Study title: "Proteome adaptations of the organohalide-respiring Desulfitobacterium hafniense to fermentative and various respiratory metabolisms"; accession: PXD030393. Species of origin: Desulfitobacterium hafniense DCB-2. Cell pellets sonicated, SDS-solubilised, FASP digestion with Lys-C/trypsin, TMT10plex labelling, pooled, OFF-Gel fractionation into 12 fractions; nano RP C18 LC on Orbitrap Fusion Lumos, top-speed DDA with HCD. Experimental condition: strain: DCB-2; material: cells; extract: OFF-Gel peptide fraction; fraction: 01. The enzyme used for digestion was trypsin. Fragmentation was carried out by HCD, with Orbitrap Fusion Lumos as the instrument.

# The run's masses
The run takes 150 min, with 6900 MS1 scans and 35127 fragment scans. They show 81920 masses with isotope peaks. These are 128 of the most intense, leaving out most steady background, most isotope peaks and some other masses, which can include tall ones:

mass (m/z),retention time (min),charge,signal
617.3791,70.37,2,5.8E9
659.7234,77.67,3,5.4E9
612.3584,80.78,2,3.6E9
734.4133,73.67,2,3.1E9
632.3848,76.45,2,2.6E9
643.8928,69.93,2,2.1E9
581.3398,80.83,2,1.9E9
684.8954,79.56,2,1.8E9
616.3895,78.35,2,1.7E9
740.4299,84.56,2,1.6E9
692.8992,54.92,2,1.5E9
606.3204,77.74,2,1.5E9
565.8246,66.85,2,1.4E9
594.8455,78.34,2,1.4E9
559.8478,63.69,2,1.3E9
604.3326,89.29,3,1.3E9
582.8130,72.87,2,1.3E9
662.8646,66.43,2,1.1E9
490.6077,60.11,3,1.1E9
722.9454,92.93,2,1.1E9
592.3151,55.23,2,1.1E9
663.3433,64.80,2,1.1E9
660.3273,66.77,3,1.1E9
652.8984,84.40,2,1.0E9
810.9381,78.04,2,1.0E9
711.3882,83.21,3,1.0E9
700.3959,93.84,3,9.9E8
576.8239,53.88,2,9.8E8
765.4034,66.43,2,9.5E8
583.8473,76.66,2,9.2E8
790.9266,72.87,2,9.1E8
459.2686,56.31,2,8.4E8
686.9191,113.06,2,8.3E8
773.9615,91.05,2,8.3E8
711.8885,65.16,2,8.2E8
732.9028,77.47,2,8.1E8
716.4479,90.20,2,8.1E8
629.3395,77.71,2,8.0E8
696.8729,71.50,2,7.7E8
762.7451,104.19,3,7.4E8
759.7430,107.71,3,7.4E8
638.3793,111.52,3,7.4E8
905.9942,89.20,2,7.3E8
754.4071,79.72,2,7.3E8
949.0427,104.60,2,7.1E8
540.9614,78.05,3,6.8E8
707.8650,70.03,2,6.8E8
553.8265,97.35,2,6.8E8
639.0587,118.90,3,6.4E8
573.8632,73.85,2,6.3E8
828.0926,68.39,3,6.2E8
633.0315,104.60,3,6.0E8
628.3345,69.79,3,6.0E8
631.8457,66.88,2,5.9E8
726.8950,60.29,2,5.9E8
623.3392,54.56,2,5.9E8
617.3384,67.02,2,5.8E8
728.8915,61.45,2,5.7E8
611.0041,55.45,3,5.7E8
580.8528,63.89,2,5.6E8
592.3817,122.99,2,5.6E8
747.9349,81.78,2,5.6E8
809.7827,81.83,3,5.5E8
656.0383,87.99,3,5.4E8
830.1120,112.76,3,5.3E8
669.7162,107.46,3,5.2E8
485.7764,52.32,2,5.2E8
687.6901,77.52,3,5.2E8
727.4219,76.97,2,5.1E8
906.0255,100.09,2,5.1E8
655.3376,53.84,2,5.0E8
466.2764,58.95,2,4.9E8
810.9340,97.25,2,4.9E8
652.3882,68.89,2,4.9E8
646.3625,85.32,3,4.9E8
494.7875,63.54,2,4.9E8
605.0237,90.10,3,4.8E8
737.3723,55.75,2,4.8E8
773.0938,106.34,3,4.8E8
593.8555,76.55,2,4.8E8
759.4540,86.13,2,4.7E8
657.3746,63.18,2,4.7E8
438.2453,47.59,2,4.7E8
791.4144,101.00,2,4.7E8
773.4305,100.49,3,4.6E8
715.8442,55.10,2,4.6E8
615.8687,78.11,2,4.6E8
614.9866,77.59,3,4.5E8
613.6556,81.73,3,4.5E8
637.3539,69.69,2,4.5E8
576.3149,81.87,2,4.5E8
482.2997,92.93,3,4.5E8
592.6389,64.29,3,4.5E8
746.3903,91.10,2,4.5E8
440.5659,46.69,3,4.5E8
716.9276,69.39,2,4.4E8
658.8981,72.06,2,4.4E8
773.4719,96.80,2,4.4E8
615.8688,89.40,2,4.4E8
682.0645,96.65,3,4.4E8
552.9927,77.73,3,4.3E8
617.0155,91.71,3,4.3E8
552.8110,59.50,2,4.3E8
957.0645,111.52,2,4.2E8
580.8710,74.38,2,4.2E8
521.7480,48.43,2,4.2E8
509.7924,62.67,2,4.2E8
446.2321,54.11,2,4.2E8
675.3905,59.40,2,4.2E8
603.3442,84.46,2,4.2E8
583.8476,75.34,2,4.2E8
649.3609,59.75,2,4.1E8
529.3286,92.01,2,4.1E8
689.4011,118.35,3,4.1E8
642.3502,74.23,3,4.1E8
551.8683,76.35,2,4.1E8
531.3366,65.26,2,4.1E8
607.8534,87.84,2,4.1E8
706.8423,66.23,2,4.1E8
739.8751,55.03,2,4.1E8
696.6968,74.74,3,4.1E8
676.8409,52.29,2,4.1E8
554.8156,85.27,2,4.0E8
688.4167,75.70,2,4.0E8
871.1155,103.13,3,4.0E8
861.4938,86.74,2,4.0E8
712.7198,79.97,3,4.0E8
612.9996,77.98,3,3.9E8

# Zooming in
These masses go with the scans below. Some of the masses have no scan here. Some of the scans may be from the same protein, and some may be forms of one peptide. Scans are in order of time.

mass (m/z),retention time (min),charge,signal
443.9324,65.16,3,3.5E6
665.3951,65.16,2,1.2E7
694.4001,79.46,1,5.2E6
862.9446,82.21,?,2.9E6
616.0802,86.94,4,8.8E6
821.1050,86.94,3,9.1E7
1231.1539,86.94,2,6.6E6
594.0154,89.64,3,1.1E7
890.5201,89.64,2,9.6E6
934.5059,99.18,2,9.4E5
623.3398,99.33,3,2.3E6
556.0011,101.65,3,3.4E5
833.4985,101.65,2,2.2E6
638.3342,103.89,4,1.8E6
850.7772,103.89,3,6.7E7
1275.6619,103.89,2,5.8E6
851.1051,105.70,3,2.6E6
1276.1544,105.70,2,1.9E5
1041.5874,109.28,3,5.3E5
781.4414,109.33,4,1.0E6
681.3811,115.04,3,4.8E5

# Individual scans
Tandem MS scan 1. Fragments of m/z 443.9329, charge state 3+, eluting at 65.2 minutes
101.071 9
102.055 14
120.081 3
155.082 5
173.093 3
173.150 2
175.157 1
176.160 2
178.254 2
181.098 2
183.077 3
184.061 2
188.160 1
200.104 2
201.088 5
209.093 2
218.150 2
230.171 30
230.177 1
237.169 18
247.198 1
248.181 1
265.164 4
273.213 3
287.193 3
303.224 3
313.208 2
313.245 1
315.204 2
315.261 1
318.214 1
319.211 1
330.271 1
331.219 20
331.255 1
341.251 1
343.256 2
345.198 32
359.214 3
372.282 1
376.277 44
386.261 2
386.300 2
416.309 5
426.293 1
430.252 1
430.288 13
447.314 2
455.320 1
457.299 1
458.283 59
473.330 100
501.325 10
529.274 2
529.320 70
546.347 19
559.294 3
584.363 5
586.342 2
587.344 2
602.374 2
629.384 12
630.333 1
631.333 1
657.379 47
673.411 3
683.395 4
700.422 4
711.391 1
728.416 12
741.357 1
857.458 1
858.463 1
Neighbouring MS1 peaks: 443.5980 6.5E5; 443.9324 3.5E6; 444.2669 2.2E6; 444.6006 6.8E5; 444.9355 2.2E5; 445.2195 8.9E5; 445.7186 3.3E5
Rank 1: (+229.16)-N(+0.98)LAQAEPK(+229.16) (almost certain)
Assignments:
y2+ 473.330
b3+ 529.320
b2+ 458.283
b4+ 657.379
y1+ 376.277
b1+ 345.198
whole tag 230.171
y2++ 237.169
immonium E 102.055
a2+ 430.288
a4+ 629.384
b5+ 728.416
a3+ 501.325
immonium Q 101.071
y3-H2O+ 584.363
int AE 201.088
a5+ 700.422
int AE-H2O 183.077
y4+ 673.411
int AE-CO 173.093
int AQ 200.104
y3+ 602.374
b5-NH3+ 711.391
y2-H2O+ 455.320
b6+ M+1 858.463
b6+ 857.458

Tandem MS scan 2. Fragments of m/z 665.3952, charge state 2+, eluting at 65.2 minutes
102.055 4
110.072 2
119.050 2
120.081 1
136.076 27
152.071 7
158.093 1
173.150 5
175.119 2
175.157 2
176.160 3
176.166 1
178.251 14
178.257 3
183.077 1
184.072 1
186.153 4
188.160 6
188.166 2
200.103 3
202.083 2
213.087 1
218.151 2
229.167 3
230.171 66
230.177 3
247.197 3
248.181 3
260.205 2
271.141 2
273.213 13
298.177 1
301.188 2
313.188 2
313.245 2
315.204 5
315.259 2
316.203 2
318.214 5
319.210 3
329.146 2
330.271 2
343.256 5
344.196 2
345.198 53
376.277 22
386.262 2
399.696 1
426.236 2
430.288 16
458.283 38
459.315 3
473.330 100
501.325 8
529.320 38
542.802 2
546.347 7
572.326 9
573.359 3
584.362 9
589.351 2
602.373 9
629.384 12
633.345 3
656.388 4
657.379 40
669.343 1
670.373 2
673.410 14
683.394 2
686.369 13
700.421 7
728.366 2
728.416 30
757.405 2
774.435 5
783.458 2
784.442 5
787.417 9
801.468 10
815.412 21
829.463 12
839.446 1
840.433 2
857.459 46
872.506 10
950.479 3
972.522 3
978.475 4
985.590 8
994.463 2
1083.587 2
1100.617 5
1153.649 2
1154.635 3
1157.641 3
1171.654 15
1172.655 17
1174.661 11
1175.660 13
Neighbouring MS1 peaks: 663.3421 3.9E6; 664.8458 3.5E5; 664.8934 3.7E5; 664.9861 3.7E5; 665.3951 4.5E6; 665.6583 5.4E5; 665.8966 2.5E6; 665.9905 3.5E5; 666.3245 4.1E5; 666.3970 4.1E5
Same neutral mass as scan 1, at another charge and at about the same time. The peaks in common include that scan's b3+, b4+, b5+, b6+, y1+, y2+, y3+ and y4+.
Rank 1: (+229.16)-N(+0.98)LAQAEPK(+229.16) (almost certain)
Assignments:
y2+ 473.330
whole tag 230.171
b1+ 345.198
b6+ 857.459
b4+ 657.379
b2+ 458.283
b3+ 529.320
b5+ 728.416
y1+ 376.277
a2+ 430.288
y4+ 673.410
a4+ 629.384
a6+ 829.463
y6+ 872.506
y5+ 801.468
y3+ 602.373
y3-H2O+ 584.362
y7+ 985.590
a3+ 501.325
a5+ 700.421
y5-NH3+ 784.442
precursor-H2O++ 656.388
immonium E 102.055
int AQ 200.103
int QAE 329.146
int LAQ 313.188
b6-NH3+ 840.433
y5-H2O+ 783.458
int AQA 271.141
b6-H2O+ 839.446

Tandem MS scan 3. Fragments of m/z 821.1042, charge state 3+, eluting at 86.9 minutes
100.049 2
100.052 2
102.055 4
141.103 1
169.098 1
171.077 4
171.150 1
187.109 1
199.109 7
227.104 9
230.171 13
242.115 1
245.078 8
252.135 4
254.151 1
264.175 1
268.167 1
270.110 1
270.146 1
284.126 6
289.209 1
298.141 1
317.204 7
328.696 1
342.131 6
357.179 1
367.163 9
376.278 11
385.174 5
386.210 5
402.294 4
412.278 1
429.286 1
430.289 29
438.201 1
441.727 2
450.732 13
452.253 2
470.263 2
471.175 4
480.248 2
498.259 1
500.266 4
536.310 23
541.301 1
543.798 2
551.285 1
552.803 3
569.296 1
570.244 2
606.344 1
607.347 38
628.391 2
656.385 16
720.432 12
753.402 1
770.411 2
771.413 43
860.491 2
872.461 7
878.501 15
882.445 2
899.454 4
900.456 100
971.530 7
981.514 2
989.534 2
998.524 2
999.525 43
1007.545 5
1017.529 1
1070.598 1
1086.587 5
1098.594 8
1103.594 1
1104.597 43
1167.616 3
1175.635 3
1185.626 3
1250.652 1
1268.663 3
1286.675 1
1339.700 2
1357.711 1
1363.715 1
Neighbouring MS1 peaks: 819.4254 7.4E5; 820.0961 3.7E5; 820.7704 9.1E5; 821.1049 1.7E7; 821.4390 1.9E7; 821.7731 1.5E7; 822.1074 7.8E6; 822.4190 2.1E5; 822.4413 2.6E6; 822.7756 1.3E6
Rank 1: (+229.16)-SLPEDEVVSTAPEGTIAC(+57.02)K(+229.16) (almost certain)
Assignments:
b6+ 900.456
b5+ 771.413
b7+ 999.525
y8+ 1104.597
y3+ 607.347
b2+ 430.289
y2+ 536.310
b4+ 656.385
y6+ 878.501
whole tag 230.171
y4+ 720.432
y1+ 376.278
int PE 227.104
b8+ 1098.594
int ED 245.078
a7+ 971.530
int PE-CO 199.109
a6+ 872.461
b1+ 317.204
int PEG 284.126
int PED 342.131
y7+ 1007.545
y8-H2O+ 1086.587
int PEGT 385.174
a2+ 402.294
int PEDE 471.175
immonium E 102.055
int TAP-H2O 252.135
b9-H2O+ 1167.616
b10-H2O+ 1268.663
y8++ 552.803
y9+ 1175.635
b9+ 1185.626
y7-H2O+ 989.534
b6-H2O+ 882.445
y6-H2O+ 860.491
y8-H2O++ 543.798
b7-H2O+ 981.514
b11-H2O+ 1339.700
int PEDEV 570.244
a4+ 628.391
int AP 169.098
y11+ 1363.715
int AP-CO 141.103
b2-H2O+ 412.278
int TAP 270.146
b5-H2O+ 753.402
b11+ 1357.711
b10+ 1286.675
a8+ 1070.598
int STAP 357.179
int PEGTIA 569.296
int PEGTI 498.259
int VS 187.109
int APE 298.141
a1+ 289.209

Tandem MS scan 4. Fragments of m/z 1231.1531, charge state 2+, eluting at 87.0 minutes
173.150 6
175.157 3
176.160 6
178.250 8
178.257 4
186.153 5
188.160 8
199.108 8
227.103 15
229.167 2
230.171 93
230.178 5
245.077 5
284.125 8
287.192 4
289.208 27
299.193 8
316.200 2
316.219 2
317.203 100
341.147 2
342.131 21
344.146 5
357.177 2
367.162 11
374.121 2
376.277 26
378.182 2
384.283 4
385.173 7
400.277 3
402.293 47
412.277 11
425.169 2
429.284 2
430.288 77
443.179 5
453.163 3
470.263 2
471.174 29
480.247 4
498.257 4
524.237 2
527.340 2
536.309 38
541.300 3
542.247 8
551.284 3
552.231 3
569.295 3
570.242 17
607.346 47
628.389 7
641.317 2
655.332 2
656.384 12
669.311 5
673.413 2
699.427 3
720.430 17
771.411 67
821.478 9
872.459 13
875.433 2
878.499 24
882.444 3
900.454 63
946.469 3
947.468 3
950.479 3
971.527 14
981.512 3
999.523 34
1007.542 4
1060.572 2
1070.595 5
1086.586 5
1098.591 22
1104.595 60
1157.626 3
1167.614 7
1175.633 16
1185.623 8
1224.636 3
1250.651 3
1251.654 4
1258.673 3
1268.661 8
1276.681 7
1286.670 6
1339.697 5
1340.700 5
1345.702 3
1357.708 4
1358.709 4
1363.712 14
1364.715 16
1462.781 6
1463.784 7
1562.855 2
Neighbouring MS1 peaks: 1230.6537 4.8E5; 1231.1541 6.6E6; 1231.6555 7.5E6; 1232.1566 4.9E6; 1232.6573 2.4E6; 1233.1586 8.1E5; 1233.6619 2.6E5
The same neutral mass as scan 3, in a different charge state and at about the same time. Recurring here: scan 3's y2+, y3+, y4+, y6+, y7+, y8+, y9+ and y11+.
Rank 1: (+229.16)-SLPEDEVVSTAPEGTIAC(+57.02)K(+229.16) (almost certain)
Assignments:
b1+ 317.203
whole tag 230.171
b2+ 430.288
b5+ 771.411
b6+ 900.454
y8+ 1104.595
y3+ 607.346
a2+ 402.293
y2+ 536.309
b7+ 999.523
int PEDE 471.174
a1+ 289.208
y1+ 376.277
y6+ 878.499
b8+ 1098.591
int PED 342.131
int PEDEV 570.242
y4+ 720.430
y9+ 1175.633
y11+ M+1 1364.715
int PE 227.103
a7+ 971.527
y11+ 1363.712
a6+ 872.459
b4+ 656.384
b2-H2O+ 412.277
y5+ 821.478
b10-H2O+ 1268.661
int PE-CO 199.108
b9+ 1185.623
int PEG 284.125
y12+ M+1 1463.784
b9-H2O+ 1167.614
a4+ 628.389
y10+ 1276.681
int PEGT 385.173
y12+ 1462.781
b10+ 1286.670
int PEDEVV 669.311
b11-H2O+ M+1 1340.700
int ED 245.077
y8-H2O+ 1086.586
int DEV 344.146
b11-H2O+ 1339.697
a8+ 1070.595
b11+ M+1 1358.709
y7+ 1007.542
b11+ 1357.708
int PEGTI 498.257
y10-H2O+ 1258.673
y11-H2O+ 1345.702
int PEGTIA 569.295
b7-H2O+ 981.512
y9-H2O+ 1157.626
b6-H2O+ 882.444
b3+ 527.340
int EDE 374.121
int STAP 357.177

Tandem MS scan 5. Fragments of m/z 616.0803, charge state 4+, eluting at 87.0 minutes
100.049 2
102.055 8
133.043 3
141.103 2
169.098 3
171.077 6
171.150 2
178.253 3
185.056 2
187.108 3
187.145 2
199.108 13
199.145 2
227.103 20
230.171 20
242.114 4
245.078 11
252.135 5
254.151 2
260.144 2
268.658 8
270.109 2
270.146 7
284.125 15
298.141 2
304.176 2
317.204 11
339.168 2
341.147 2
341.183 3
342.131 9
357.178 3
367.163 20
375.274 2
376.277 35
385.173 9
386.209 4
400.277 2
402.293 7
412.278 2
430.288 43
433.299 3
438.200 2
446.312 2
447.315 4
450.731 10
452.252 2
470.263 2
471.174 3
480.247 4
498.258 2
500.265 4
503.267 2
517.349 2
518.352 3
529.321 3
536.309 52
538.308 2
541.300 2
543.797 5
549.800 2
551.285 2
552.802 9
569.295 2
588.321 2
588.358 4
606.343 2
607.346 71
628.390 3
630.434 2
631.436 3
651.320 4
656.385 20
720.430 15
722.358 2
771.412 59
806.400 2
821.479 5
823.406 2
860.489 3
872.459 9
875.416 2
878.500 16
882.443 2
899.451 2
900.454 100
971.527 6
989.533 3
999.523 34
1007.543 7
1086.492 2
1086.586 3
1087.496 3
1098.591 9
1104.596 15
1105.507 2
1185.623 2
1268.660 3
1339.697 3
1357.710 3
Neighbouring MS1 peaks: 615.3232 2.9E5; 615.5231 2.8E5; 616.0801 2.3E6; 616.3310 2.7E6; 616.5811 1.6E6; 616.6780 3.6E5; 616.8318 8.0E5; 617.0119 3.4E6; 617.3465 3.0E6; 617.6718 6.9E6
The same neutral mass as scan 4, at another charge and at about the same time. The peaks in common include that scan's y1+, y2+, y3+, y4+, y5+, y6+, y7+ and y8+.
Rank 1: (+229.16)-SLPEDEVVSTAPEGTIAC(+57.02)K(+229.16) (almost certain)
Assignments:
b6+ 900.454
y3+ 607.346
b5+ 771.412
y2+ 536.309
b2+ 430.288
y1+ 376.277
b7+ 999.523
b4+ 656.385
int PE 227.103
whole tag 230.171
y6+ 878.500
y8+ 1104.596
int PEG 284.125
y4+ 720.430
int PE-CO 199.108
int ED 245.078
b1+ 317.204
y8++ 552.802
a6+ 872.459
b8+ 1098.591
int PEGT 385.173
int PED 342.131
y2++ 268.658
immonium E 102.055
a2+ 402.293
y7+ 1007.543
int TAP 270.146
a7+ 971.527
y5+ 821.479
int TAP-H2O 252.135
y8-H2O++ 543.797
int AP 169.098
a4+ 628.390
int STAP 357.178
b11-H2O+ 1339.697
int PEDE 471.174
y8-H2O+ 1086.586
y7-H2O+ 989.533
b10-H2O+ 1268.660
int VS 187.108
b11+ 1357.710
immonium C(cam) 133.043
y6-H2O+ 860.489
int AP-CO 141.103
int APE 298.141
b2-H2O+ 412.278
y2-NH3++ 260.144
b6-H2O+ 882.443
y9++ 588.321
int PEGTI 498.258
int VV-CO 171.150
int PEGTIA 569.295
y3++ 304.176
int VV 199.145
b9+ 1185.623

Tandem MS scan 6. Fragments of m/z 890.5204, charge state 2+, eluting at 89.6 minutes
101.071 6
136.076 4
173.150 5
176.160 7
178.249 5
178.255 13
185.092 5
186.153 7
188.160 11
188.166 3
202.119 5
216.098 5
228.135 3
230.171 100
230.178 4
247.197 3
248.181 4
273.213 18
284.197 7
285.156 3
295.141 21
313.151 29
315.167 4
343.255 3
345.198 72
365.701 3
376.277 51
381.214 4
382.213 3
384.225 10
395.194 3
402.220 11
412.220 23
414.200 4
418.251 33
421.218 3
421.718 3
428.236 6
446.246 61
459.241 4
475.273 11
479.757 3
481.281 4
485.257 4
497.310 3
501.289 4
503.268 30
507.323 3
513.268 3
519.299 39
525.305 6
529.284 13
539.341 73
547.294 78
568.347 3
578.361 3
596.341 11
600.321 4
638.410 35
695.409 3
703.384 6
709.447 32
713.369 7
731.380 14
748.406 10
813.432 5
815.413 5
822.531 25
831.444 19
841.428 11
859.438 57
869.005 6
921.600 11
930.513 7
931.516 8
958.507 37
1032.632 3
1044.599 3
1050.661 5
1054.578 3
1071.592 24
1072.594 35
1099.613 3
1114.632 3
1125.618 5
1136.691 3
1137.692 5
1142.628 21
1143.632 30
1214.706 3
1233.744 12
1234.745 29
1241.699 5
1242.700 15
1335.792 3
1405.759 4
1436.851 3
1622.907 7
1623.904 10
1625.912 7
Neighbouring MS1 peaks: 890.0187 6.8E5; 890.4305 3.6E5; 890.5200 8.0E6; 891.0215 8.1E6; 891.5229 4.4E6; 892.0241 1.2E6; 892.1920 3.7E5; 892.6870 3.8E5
Rank 1: (+229.16)-DTTPSQVLAVYK(+229.16) (almost certain)
Assignments:
whole tag 230.171
b3+ 547.294
y2+ 539.341
b1+ 345.198
b2+ 446.246
b6+ 859.438
y1+ 376.277
a3+ 519.299
b7+ 958.507
y3+ 638.410
a2+ 418.251
y4+ 709.447
int PSQ 313.151
y5+ 822.531
b8+ 1071.592
int PSQV 412.220
int PSQ-H2O 295.141
b9+ 1142.628
a6+ 831.444
b5+ 731.380
b3-H2O+ 529.284
y9+ 1233.744
b6-H2O+ 841.428
y6+ 921.600
int PSQVLA 596.341
a7+ M+1 931.516
a7+ 930.513
int VLA 284.197
b5-H2O+ 713.369
int PSQVL 525.305
a5+ 703.384
immonium Q 101.071
b2-H2O+ 428.236
b10+ 1241.699
int SQ 216.098
int PS 185.092
immonium Y 136.076
int SQV 315.167
int TPSQ 414.200
int QV 228.135
a9+ 1114.632
y7-NH3+ 1032.632
y8+ 1136.691

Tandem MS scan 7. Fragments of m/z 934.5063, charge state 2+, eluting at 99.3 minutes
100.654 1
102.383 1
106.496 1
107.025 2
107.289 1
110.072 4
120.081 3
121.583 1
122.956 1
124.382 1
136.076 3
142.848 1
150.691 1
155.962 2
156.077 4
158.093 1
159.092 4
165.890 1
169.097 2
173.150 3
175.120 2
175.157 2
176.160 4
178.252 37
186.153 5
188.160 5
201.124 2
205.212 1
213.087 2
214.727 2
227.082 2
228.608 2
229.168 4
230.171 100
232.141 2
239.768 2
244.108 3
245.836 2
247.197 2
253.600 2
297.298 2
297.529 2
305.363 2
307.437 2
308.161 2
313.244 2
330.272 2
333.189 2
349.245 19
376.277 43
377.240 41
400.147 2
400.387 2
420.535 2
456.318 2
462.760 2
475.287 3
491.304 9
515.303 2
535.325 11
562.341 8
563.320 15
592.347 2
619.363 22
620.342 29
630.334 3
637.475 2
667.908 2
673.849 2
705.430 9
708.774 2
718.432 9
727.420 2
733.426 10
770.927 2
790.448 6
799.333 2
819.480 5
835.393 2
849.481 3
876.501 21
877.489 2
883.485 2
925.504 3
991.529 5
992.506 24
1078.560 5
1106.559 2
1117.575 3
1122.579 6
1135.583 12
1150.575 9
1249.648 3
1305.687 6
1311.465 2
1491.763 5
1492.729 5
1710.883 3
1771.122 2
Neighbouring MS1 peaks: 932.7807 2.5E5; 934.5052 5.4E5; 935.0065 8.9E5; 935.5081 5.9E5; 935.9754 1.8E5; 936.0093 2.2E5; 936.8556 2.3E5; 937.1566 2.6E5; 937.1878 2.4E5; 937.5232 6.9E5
Rank 1: (+229.16)-FWGLGSDGTVGAN(+0.98)K(+229.16) (almost certain)
Assignments:
whole tag 230.171
y1+ 376.277
b1+ 377.240
b3+ 620.342
b7+ 992.506
y4+ 619.363
y7+ 876.501
a1+ 349.245
b2+ 563.320
y10+ 1135.583
a2+ 535.325
b4+ 733.426
y2+ 491.304
a4+ 705.430
y5+ 718.432
b9+ 1150.575
y3+ 562.341
y12+ 1305.687
b5+ 790.448
a9+ 1122.579
y6+ 819.480
b13+ 1492.729
y9+ 1078.560
y13+ 1491.763
y8+ 991.529
immonium W 159.092
immonium F 120.081
b10+ 1249.648
y10-H2O+ 1117.575
precursor-H2O++ 925.504
int WG 244.108
a3+ 592.347
int TV 201.124

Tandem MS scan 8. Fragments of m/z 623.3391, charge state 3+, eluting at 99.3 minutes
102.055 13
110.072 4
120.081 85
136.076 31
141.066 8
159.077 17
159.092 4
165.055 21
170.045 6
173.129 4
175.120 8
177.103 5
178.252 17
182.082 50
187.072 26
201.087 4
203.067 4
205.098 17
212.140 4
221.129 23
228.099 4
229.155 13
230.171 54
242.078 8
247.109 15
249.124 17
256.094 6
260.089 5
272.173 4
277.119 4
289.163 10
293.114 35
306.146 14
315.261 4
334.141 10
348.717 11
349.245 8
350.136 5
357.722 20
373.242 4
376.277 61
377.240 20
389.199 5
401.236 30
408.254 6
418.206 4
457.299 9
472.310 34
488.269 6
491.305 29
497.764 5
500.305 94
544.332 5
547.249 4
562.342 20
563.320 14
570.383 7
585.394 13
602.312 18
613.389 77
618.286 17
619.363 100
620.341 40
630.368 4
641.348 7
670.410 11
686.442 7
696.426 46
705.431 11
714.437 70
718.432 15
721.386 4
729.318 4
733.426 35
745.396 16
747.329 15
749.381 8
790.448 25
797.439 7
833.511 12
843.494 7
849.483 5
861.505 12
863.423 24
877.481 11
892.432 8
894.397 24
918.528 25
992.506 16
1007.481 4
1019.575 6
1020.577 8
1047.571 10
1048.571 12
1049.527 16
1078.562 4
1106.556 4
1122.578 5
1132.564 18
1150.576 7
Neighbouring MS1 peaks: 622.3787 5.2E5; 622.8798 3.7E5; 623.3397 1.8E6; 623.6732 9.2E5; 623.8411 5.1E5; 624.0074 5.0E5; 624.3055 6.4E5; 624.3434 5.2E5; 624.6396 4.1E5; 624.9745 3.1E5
Same neutral mass as scan 7, in a different charge state and at about the same time. The peaks in common include scan 7's b7+, b9+, y1+, y2+, y3+, y4+, y5+ and y9+.
Rank 1: (+229.16)-FWGLGSDGTVGAN(+0.98)K(+229.16) (almost certain)
Assignments:
y4+ 619.363
immonium F 120.081
y1+ 376.277
whole tag 230.171
b3+ 620.341
b4+ 733.426
y6-H2O++ 401.236
y2+ 491.305
b5+ 790.448
b1+ 377.240
y3+ 562.342
b9-H2O+ 1132.564
b7+ 992.506
b8+ 1049.527
y5+ 718.432
b2+ 563.320
a4+ 705.431
b6+ 877.481
int GSD-H2O 242.078
a1+ 349.245
b9+ 1150.576
a9+ 1122.578
y3-H2O+ 544.332
a6+ 849.483
int GSD 260.089
y9+ 1078.562
immonium W 159.092

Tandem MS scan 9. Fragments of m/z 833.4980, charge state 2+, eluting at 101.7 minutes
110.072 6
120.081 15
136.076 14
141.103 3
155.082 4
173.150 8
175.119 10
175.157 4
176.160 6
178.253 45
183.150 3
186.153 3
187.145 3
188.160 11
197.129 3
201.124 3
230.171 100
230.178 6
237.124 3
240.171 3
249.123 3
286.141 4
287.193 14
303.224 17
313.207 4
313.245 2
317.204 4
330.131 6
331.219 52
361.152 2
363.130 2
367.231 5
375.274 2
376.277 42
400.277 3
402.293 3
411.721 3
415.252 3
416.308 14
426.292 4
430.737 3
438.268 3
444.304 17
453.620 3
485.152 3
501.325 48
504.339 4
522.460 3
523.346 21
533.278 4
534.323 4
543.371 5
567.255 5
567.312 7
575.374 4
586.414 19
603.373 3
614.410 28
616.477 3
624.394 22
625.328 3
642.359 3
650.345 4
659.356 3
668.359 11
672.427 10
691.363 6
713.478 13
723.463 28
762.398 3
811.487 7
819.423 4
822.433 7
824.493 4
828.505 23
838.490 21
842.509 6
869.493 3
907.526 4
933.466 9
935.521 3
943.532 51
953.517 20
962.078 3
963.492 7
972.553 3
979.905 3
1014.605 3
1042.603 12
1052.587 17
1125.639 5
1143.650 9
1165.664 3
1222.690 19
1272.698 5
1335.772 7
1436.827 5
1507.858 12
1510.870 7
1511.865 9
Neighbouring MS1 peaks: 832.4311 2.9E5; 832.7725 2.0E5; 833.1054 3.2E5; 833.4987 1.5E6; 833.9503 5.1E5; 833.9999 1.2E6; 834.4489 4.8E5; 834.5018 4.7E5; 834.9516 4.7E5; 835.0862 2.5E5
Rank 1: (+229.16)-TIGIVDDVTFK(+229.16) (almost certain)
Assignments:
whole tag 230.171
b1+ 331.219
b7+ 943.532
b3+ 501.325
y1+ 376.277
y4+ 723.463
b4+ 614.410
b6+ 828.505
y3+ 624.394
y2+ 523.346
y5+ 838.490
y6+ 953.517
y9+ 1222.690
a4+ 586.414
b2+ 444.304
a1+ 303.224
y7+ 1052.587
immonium F 120.081
a2+ 416.308
b5+ 713.478
b8+ 1042.603
b9+ 1143.650
y10+ 1335.772
int VDD 330.131
b9-H2O+ 1125.639
b10-H2O+ 1272.698
precursor-H2O++ 824.493
b2-H2O+ 426.292
a8+ 1014.605
y8+ 1165.664
int TF 249.123
int VT 201.124

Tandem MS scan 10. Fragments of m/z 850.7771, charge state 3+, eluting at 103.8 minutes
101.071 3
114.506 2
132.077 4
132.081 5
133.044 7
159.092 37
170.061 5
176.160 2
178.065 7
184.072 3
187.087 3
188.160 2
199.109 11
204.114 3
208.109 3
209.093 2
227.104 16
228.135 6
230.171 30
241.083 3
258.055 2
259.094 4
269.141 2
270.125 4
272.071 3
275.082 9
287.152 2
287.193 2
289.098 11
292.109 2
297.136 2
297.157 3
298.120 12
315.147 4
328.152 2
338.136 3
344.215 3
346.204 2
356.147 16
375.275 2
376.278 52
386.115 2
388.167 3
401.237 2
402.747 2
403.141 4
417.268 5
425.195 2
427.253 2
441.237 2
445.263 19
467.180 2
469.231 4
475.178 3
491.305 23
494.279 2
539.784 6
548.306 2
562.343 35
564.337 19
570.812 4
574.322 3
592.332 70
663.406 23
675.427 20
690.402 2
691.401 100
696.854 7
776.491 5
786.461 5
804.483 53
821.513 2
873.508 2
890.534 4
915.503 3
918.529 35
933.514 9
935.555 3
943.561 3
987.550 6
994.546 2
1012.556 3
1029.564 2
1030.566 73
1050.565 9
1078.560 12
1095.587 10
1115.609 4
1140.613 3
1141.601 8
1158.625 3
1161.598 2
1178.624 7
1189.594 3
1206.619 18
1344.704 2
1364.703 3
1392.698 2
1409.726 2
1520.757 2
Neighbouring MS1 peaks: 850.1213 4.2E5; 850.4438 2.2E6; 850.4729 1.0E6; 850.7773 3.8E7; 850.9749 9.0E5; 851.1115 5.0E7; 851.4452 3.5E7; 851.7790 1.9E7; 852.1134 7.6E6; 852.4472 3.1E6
Rank 1: (+229.16)-GGTFVLNC(+57.02)QWQPEELADK(+229.16) (almost certain)
Assignments:
b5+ 691.401
y7+ 1030.566
b4+ 592.332
b6+ 804.483
y1+ 376.278
immonium W 159.092
b7+ 918.529
y3+ 562.343
whole tag 230.171
a5+ 663.406
y2+ 491.305
y4+ 675.427
b3+ 445.263
a4+ 564.337
b9+ 1206.619
int PE 227.104
int PEE 356.147
b8+ 1078.560
int C(+57.02)Q 289.098
int PE-CO 199.109
y6+ 933.514
a8+ 1050.565
int NC(+57.02) 275.082
y8-NH3+ 1141.601
a9+ 1178.624
immonium C(cam) 133.044
int LN 228.135
a3+ 417.268
a6+ 776.491
int NC(+57.02)Q 403.141
int EE 259.094
int QW 315.147
int PEEL 469.231
a7+ 890.534
y8-H2O++ 570.812
int LNC(+57.02) 388.167
y7-H2O+ 1012.556
b2+ 344.215
b4-H2O+ 574.322
int PEE-H2O 338.136
y8+ 1158.625
y6-H2O+ 915.503
y8-H2O+ 1140.613
int EE-H2O 241.083
a10+ 1364.703
immonium Q 101.071
int C(+57.02)QW 475.178
b9-NH3+ 1189.594
b1+ 287.193
b10+ 1392.698
b11+ 1520.757
int QW-CO 287.152
y9+ 1344.704
int PE-H2O 209.093
b3-H2O+ 427.253

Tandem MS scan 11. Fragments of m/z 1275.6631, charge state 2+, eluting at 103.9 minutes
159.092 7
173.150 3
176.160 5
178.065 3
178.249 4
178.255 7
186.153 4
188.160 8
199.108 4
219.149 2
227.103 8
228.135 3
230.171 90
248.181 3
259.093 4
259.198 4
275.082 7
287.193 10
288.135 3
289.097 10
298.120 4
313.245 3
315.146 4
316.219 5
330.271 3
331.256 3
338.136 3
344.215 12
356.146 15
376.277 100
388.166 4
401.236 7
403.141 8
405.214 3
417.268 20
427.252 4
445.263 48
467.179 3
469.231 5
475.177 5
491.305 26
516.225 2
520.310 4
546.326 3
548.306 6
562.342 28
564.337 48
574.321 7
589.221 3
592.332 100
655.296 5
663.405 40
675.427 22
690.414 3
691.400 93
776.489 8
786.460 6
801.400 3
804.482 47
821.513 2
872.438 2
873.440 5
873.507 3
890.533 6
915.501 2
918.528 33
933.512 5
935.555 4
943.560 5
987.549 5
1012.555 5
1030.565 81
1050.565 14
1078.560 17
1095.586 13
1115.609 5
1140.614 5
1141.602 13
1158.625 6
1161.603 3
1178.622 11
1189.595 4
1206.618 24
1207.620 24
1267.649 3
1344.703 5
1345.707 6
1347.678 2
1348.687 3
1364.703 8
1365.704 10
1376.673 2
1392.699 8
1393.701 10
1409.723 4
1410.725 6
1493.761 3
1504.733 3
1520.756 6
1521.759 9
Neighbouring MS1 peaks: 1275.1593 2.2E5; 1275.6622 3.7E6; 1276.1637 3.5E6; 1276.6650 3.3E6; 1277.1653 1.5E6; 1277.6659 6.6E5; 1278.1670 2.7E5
Same neutral mass as scan 10, at another charge and at about the same time. Shared peaks include that scan's y1+, y2+, y3+, y4+, y6+, y7+, y8+ and y9+.
Rank 1: (+229.16)-GGTFVLNC(+57.02)QWQPEELADK(+229.16) (almost certain)
Assignments:
y1+ 376.277
b4+ 592.332
b5+ 691.400
whole tag 230.171
y7+ 1030.565
b3+ 445.263
a4+ 564.337
b6+ 804.482
a5+ 663.405
b7+ 918.528
y3+ 562.342
y2+ 491.305
b9+ M+1 1207.620
b9+ 1206.618
y4+ 675.427
a3+ 417.268
b8+ 1078.560
int PEE 356.146
a8+ 1050.565
y8-NH3+ 1141.602
b2+ 344.215
a9+ 1178.622
a10+ M+1 1365.704
b1+ 287.193
b10+ M+1 1393.701
int C(+57.02)Q 289.097
b11+ M+1 1521.759
int PE 227.103
a10+ 1364.703
b10+ 1392.699
a6+ 776.489
int NC(+57.02)Q 403.141
b4-H2O+ 574.321
immonium W 159.092
int NC(+57.02) 275.082
y8+ 1158.625
y9+ M+1 1345.707
a7+ 890.533
b11+ 1520.756
y9+ 1344.703
y8-H2O+ 1140.614
y6+ 933.512
a2+ 316.219
int PEEL 469.231
y7-H2O+ 1012.555
int PEELAD 655.296
int C(+57.02)QW 475.177
int PE-CO 199.108
int QW 315.146
b3-H2O+ 427.252
int EE 259.093
int LNC(+57.02) 388.166
a1+ 259.198
b9-NH3+ 1189.595
int PEE-H2O 338.136
int NC(+57.02)QW 589.221
int LN 228.135
int GTFV 405.214
int LNC(+57.02)Q 516.225
y6-H2O+ 915.501

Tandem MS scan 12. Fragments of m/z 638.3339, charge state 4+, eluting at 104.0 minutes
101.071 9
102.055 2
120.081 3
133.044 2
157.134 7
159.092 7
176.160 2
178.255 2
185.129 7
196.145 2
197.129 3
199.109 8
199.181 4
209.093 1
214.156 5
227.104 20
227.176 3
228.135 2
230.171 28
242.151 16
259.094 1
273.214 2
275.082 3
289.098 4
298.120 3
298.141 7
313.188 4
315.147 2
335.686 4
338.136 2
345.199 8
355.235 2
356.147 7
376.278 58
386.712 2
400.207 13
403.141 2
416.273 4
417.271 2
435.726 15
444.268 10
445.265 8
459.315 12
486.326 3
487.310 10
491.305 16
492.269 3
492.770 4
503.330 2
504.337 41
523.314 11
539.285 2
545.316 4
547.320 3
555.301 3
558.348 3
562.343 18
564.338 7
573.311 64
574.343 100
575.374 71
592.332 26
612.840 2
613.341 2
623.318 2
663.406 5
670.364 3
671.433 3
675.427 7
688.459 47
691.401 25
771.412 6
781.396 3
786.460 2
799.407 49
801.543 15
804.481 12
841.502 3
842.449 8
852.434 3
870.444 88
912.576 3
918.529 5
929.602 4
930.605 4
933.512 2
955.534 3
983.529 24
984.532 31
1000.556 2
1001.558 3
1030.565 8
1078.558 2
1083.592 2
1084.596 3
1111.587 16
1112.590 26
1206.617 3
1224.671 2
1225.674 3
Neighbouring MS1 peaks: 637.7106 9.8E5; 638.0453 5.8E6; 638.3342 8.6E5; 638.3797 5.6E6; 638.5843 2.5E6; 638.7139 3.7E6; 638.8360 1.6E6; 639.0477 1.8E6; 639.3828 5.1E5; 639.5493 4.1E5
Same neutral mass as scan 10, in a different charge state and at about the same time. Shared peaks include that scan's b8+, b9+, y1+, y2+, y3+, y4+, y6+ and y7+.
Rank 1: (+229.16)-GGTFVLNC(+57.02)QWQPEELADK(+229.16) (almost certain)
Assignments:
y1+ 376.278
whole tag 230.171
b4+ 592.332
b5+ 691.401
y3+ 562.343
y2+ 491.305
b6+ 804.481
immonium Q 101.071
b3+ 445.265
y7+ 1030.565
a4+ 564.338
immonium W 159.092
y4+ 675.427
a5+ 663.406
b7+ 918.529
y3-NH3+ 545.316
immonium F 120.081
b9+ 1206.617
immonium E 102.055
b8+ 1078.558
a3+ 417.271
immonium C(cam) 133.044
y6+ 933.512
Looks chimeric with: (+229.16)-DVEPEALQIIAQK(+229.16), charge 3, m/z 638.05; its peaks: b2+ 444.268, y2+ 504.337, b3+ 573.311, y3+ 575.374, b4+ 670.364, y4+ 688.459, b5+ 799.407, y5+ 801.543, b6+ 870.444, y6+ 929.602, b7+ 983.529, b8+ 1111.587, b9+ 1224.671

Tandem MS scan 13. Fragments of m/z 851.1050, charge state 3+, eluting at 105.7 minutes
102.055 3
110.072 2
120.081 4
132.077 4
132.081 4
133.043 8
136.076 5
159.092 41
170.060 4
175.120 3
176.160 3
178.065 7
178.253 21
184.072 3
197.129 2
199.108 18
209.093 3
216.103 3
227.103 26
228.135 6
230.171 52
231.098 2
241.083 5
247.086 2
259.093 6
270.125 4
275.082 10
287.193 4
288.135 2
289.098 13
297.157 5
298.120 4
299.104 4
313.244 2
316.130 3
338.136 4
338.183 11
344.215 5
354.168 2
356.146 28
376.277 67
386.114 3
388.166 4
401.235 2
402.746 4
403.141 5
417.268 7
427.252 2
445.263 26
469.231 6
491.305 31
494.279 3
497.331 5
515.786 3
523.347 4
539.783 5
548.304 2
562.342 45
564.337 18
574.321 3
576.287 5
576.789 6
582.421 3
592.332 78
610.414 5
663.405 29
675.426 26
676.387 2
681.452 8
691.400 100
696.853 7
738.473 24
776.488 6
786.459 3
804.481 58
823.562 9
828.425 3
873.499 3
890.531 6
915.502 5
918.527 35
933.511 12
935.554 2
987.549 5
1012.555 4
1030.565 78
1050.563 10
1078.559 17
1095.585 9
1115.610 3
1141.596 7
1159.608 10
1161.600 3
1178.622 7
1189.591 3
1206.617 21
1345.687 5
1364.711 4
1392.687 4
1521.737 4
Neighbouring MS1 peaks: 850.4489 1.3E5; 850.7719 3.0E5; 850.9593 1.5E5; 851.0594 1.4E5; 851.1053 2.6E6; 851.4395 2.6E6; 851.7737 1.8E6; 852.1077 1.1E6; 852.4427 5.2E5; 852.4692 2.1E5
Relative to scan 11, this peptide measures about 0.98 Da heavier. Recurring here: that scan's b9+, b10+, y1+, y2+, y3+, y4+, y6+ and y7+. Moved by the same mass: that scan's b11+ to 1521.737, y8+ to 1159.608, y9+ to 1345.687.
Rank 1: (+229.16)-GGTFVLNC(+57.02)QWQ(+0.98)PEELADK(+229.16) (almost certain)
Assignments:
b5+ 691.400
y7+ 1030.565
b4+ 592.332
y1+ 376.277
b6+ 804.481
whole tag 230.171
y3+ 562.342
immonium W 159.092
b7+ 918.527
y2+ 491.305
a5+ 663.405
int Q(+0.98)PE 356.146
int Q(+0.98)P 227.103
b3+ 445.263
y4+ 675.426
b9+ 1206.617
int Q(+0.98)P-CO 199.108
a4+ 564.337
b8+ 1078.559
int C(+57.02)Q 289.098
y6+ 933.511
int NC(+57.02) 275.082
a8+ 1050.563
y8+ 1159.608
immonium C(cam) 133.043
a3+ 417.268
a9+ 1178.622
y8-H2O+ 1141.596
int LN 228.135
int EE 259.093
int PEEL 469.231
a6+ 776.488
a7+ 890.531
int EE-H2O 241.083
b2+ 344.215
y9+ 1345.687
int NC(+57.02)Q 403.141
y6-H2O+ 915.502
immonium F 120.081
a10+ 1364.711
b10+ 1392.687
b1+ 287.193
y7-H2O+ 1012.555
b11+ 1521.737
int Q(+0.98)PE-H2O 338.136
int LNC(+57.02) 388.166
b9-NH3+ 1189.591
immonium E 102.055
b4-H2O+ 574.321
int WQ(+0.98) 316.130
y7++ 515.786
int WQ(+0.98)-CO 288.135
int EE-CO 231.098
b3-H2O+ 427.252
int NC(+57.02)-CO 247.086

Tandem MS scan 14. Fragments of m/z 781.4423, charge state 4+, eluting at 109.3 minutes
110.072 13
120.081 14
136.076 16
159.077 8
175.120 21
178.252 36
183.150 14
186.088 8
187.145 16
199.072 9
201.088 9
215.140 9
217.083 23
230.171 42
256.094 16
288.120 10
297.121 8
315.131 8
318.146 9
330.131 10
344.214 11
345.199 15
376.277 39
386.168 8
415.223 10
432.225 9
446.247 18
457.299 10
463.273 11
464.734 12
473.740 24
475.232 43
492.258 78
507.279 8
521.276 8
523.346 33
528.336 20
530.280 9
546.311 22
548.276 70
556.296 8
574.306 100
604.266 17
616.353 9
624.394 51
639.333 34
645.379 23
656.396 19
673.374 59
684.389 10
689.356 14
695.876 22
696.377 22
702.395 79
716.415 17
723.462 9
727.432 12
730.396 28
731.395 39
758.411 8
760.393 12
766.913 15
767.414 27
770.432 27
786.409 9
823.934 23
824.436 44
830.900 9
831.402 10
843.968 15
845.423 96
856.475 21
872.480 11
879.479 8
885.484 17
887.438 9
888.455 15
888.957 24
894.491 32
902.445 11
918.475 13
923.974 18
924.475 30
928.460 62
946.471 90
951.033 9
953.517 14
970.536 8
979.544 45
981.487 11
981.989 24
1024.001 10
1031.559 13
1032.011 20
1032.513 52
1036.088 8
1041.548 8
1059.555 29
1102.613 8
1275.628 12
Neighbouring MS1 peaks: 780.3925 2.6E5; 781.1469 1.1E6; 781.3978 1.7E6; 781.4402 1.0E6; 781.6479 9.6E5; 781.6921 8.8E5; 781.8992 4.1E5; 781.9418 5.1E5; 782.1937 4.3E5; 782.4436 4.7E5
Relative to scan 9, this peptide measures about 1456.76 Da heavier. The peaks in common include scan 9's y1+, y2+, y3+ and y4+.
Rank 1: (+229.16)-NLAQAEPK(+229.16)NDFTIGIVDDVTFK(+229.16) (almost certain)
Assignments:
y3+ 624.394
b14++ 979.544
whole tag 230.171
y1+ 376.277
y2+ 523.346
b12++ 894.491
b10++ 770.432
b6+ 856.475
b3+ 528.336
b4+ 656.396
b12-H2O++ 885.484
b11++ 843.968
immonium F 120.081
b5+ 727.432
b1+ 344.214
b2+ 457.299
y4+ 723.462
b13++ 951.033
b15++ 1036.088
b14-H2O++ 970.536

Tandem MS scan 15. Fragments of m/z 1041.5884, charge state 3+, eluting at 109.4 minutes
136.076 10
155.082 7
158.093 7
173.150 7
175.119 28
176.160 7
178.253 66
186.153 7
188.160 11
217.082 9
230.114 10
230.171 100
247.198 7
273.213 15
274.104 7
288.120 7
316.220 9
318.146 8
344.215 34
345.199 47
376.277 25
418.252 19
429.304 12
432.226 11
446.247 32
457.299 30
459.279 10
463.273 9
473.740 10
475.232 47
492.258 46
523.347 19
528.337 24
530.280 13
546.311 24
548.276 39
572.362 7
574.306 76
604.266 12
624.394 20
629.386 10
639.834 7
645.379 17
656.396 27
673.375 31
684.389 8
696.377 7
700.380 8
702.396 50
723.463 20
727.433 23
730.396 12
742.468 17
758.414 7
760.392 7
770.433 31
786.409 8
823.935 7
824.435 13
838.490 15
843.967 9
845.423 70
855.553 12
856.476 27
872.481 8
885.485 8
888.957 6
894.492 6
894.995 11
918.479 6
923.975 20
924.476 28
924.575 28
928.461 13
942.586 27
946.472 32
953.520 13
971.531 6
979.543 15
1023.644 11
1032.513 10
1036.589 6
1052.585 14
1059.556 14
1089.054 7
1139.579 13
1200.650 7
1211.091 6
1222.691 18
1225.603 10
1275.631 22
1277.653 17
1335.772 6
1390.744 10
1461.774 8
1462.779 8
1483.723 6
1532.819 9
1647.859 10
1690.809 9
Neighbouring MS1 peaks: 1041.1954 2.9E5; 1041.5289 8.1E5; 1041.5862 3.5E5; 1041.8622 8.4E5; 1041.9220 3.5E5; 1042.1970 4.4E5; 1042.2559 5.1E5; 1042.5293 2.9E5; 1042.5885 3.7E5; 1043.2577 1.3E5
The same neutral mass as scan 14, at another charge and at about the same time. The peaks in common include scan 14's b10++, b11++, b12++, b14++, y1+, y2+, y3+ and y4+.
Rank 1: (+229.16)-NLAQAEPK(+229.16)NDFTIGIVDDVTFK(+229.16) (almost certain)
Assignments:
whole tag 230.171
b1+ 344.215
b10++ 770.433
b2+ 457.299
b6+ 856.476
b4+ 656.396
y1+ 376.277
b3+ 528.337
b5+ 727.433
y4+ 723.463
y3+ 624.394
y2+ 523.347
y9+ 1222.691
y5+ 838.490
b14++ 979.543
y7+ 1052.585
a2+ 429.304
b12++ M+1 894.995
b11++ 843.967
a1+ 316.220
int PK(+229.16)ND 684.389
b12-H2O++ 885.485
b18++ 1200.650
b12++ 894.492
y10+ 1335.772

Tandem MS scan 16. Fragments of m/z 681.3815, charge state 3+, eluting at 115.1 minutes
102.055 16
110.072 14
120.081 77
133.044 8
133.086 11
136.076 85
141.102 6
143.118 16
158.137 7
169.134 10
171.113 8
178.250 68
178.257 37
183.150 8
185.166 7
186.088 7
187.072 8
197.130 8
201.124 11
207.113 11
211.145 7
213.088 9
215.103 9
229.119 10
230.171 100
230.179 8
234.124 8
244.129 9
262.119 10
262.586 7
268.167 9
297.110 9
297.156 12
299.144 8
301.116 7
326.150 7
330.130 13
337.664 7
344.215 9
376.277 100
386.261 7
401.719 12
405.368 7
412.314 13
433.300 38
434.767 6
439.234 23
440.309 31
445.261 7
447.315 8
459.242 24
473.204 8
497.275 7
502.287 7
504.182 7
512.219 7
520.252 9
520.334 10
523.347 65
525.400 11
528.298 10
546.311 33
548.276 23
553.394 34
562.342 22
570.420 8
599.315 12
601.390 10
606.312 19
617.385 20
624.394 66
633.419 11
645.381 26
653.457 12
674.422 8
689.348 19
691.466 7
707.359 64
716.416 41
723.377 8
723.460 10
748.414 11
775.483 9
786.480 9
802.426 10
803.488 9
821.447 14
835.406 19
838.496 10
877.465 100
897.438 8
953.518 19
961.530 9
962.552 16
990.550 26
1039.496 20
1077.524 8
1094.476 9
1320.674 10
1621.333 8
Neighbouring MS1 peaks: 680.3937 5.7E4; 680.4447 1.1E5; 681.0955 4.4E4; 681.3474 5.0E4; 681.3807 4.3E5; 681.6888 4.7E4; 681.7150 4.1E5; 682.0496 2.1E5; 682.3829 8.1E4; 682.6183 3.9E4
Against scan 9, this peptide measures about 376.14 Da heavier. Shared peaks include that scan's y1+, y2+, y3+, y4+, y5+ and y6+. Shifted by that mass: scan 9's b1+ to 707.359 (b4+ here), b3+ to 877.465 (b6+ here), b4+ to 990.550 (b7+ here).
Rank 1: (+229.16)-NDFTIGIVDDVTFK(+229.16) (almost certain)
Assignments:
b6+ 877.465
y1+ 376.277
whole tag 230.171
immonium F 120.081
y3+ 624.394
y2+ 523.347
b4+ 707.359
b7+ 990.550
b2+ 459.242
y6+ 953.518
b3+ 606.312
b4-H2O+ 689.348
a7+ 962.552
int VDD 330.130
y5+ 838.496
y4+ 723.460
b5-H2O+ 802.426
b1+ 344.215

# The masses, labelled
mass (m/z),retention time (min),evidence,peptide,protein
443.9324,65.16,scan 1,(+229.16)-N(+0.98)LAQAEPK(+229.16),Pyruvate:ferredoxin oxidoreductase (B8FY18)
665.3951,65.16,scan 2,(+229.16)-N(+0.98)LAQAEPK(+229.16),Pyruvate:ferredoxin oxidoreductase (B8FY18)
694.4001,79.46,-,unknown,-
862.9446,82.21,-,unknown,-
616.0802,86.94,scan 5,(+229.16)-SLPEDEVVSTAPEGTIAC(+57.02)K(+229.16),Pyruvate:ferredoxin oxidoreductase (B8FY18)
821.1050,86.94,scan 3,(+229.16)-SLPEDEVVSTAPEGTIAC(+57.02)K(+229.16),Pyruvate:ferredoxin oxidoreductase (B8FY18)
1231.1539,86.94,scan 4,(+229.16)-SLPEDEVVSTAPEGTIAC(+57.02)K(+229.16),Pyruvate:ferredoxin oxidoreductase (B8FY18)
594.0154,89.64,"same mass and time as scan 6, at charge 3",(+229.16)-DTTPSQVLAVYK(+229.16),Pyruvate:ferredoxin oxidoreductase (B8FY18)
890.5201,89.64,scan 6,(+229.16)-DTTPSQVLAVYK(+229.16),Pyruvate:ferredoxin oxidoreductase (B8FY18)
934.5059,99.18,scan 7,(+229.16)-FWGLGSDGTVGAN(+0.98)K(+229.16),Pyruvate:ferredoxin oxidoreductase (B8FY18)
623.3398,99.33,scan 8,(+229.16)-FWGLGSDGTVGAN(+0.98)K(+229.16),Pyruvate:ferredoxin oxidoreductase (B8FY18)
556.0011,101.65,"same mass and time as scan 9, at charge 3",(+229.16)-TIGIVDDVTFK(+229.16),Pyruvate:ferredoxin oxidoreductase (B8FY18)
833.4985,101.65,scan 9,(+229.16)-TIGIVDDVTFK(+229.16),Pyruvate:ferredoxin oxidoreductase (B8FY18)
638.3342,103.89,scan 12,(+229.16)-GGTFVLNC(+57.02)QWQPEELADK(+229.16),Pyruvate:ferredoxin oxidoreductase (B8FY18)
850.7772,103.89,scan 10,(+229.16)-GGTFVLNC(+57.02)QWQPEELADK(+229.16),Pyruvate:ferredoxin oxidoreductase (B8FY18)
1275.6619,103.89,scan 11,(+229.16)-GGTFVLNC(+57.02)QWQPEELADK(+229.16),Pyruvate:ferredoxin oxidoreductase (B8FY18)
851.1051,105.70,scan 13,(+229.16)-GGTFVLNC(+57.02)QWQ(+0.98)PEELADK(+229.16),Pyruvate:ferredoxin oxidoreductase (B8FY18)
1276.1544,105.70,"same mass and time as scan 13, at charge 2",(+229.16)-GGTFVLNC(+57.02)QWQ(+0.98)PEELADK(+229.16),Pyruvate:ferredoxin oxidoreductase (B8FY18)
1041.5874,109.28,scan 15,(+229.16)-NLAQAEPK(+229.16)NDFTIGIVDDVTFK(+229.16),Pyruvate:ferredoxin oxidoreductase (B8FY18)
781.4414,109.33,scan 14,(+229.16)-NLAQAEPK(+229.16)NDFTIGIVDDVTFK(+229.16),Pyruvate:ferredoxin oxidoreductase (B8FY18)
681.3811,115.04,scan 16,(+229.16)-NDFTIGIVDDVTFK(+229.16),Pyruvate:ferredoxin oxidoreductase (B8FY18)

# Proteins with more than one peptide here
- Scans 1, 2, 3, 4, 5, 6, 7, 8, 9, 10, 11, 12, 13, 14, 15 and 16: 8 peptides of Pyruvate:ferredoxin oxidoreductase (Dhaf_0054, B8FY18). These scans cover residues 367-433 and 505-522 of its 1176 residues.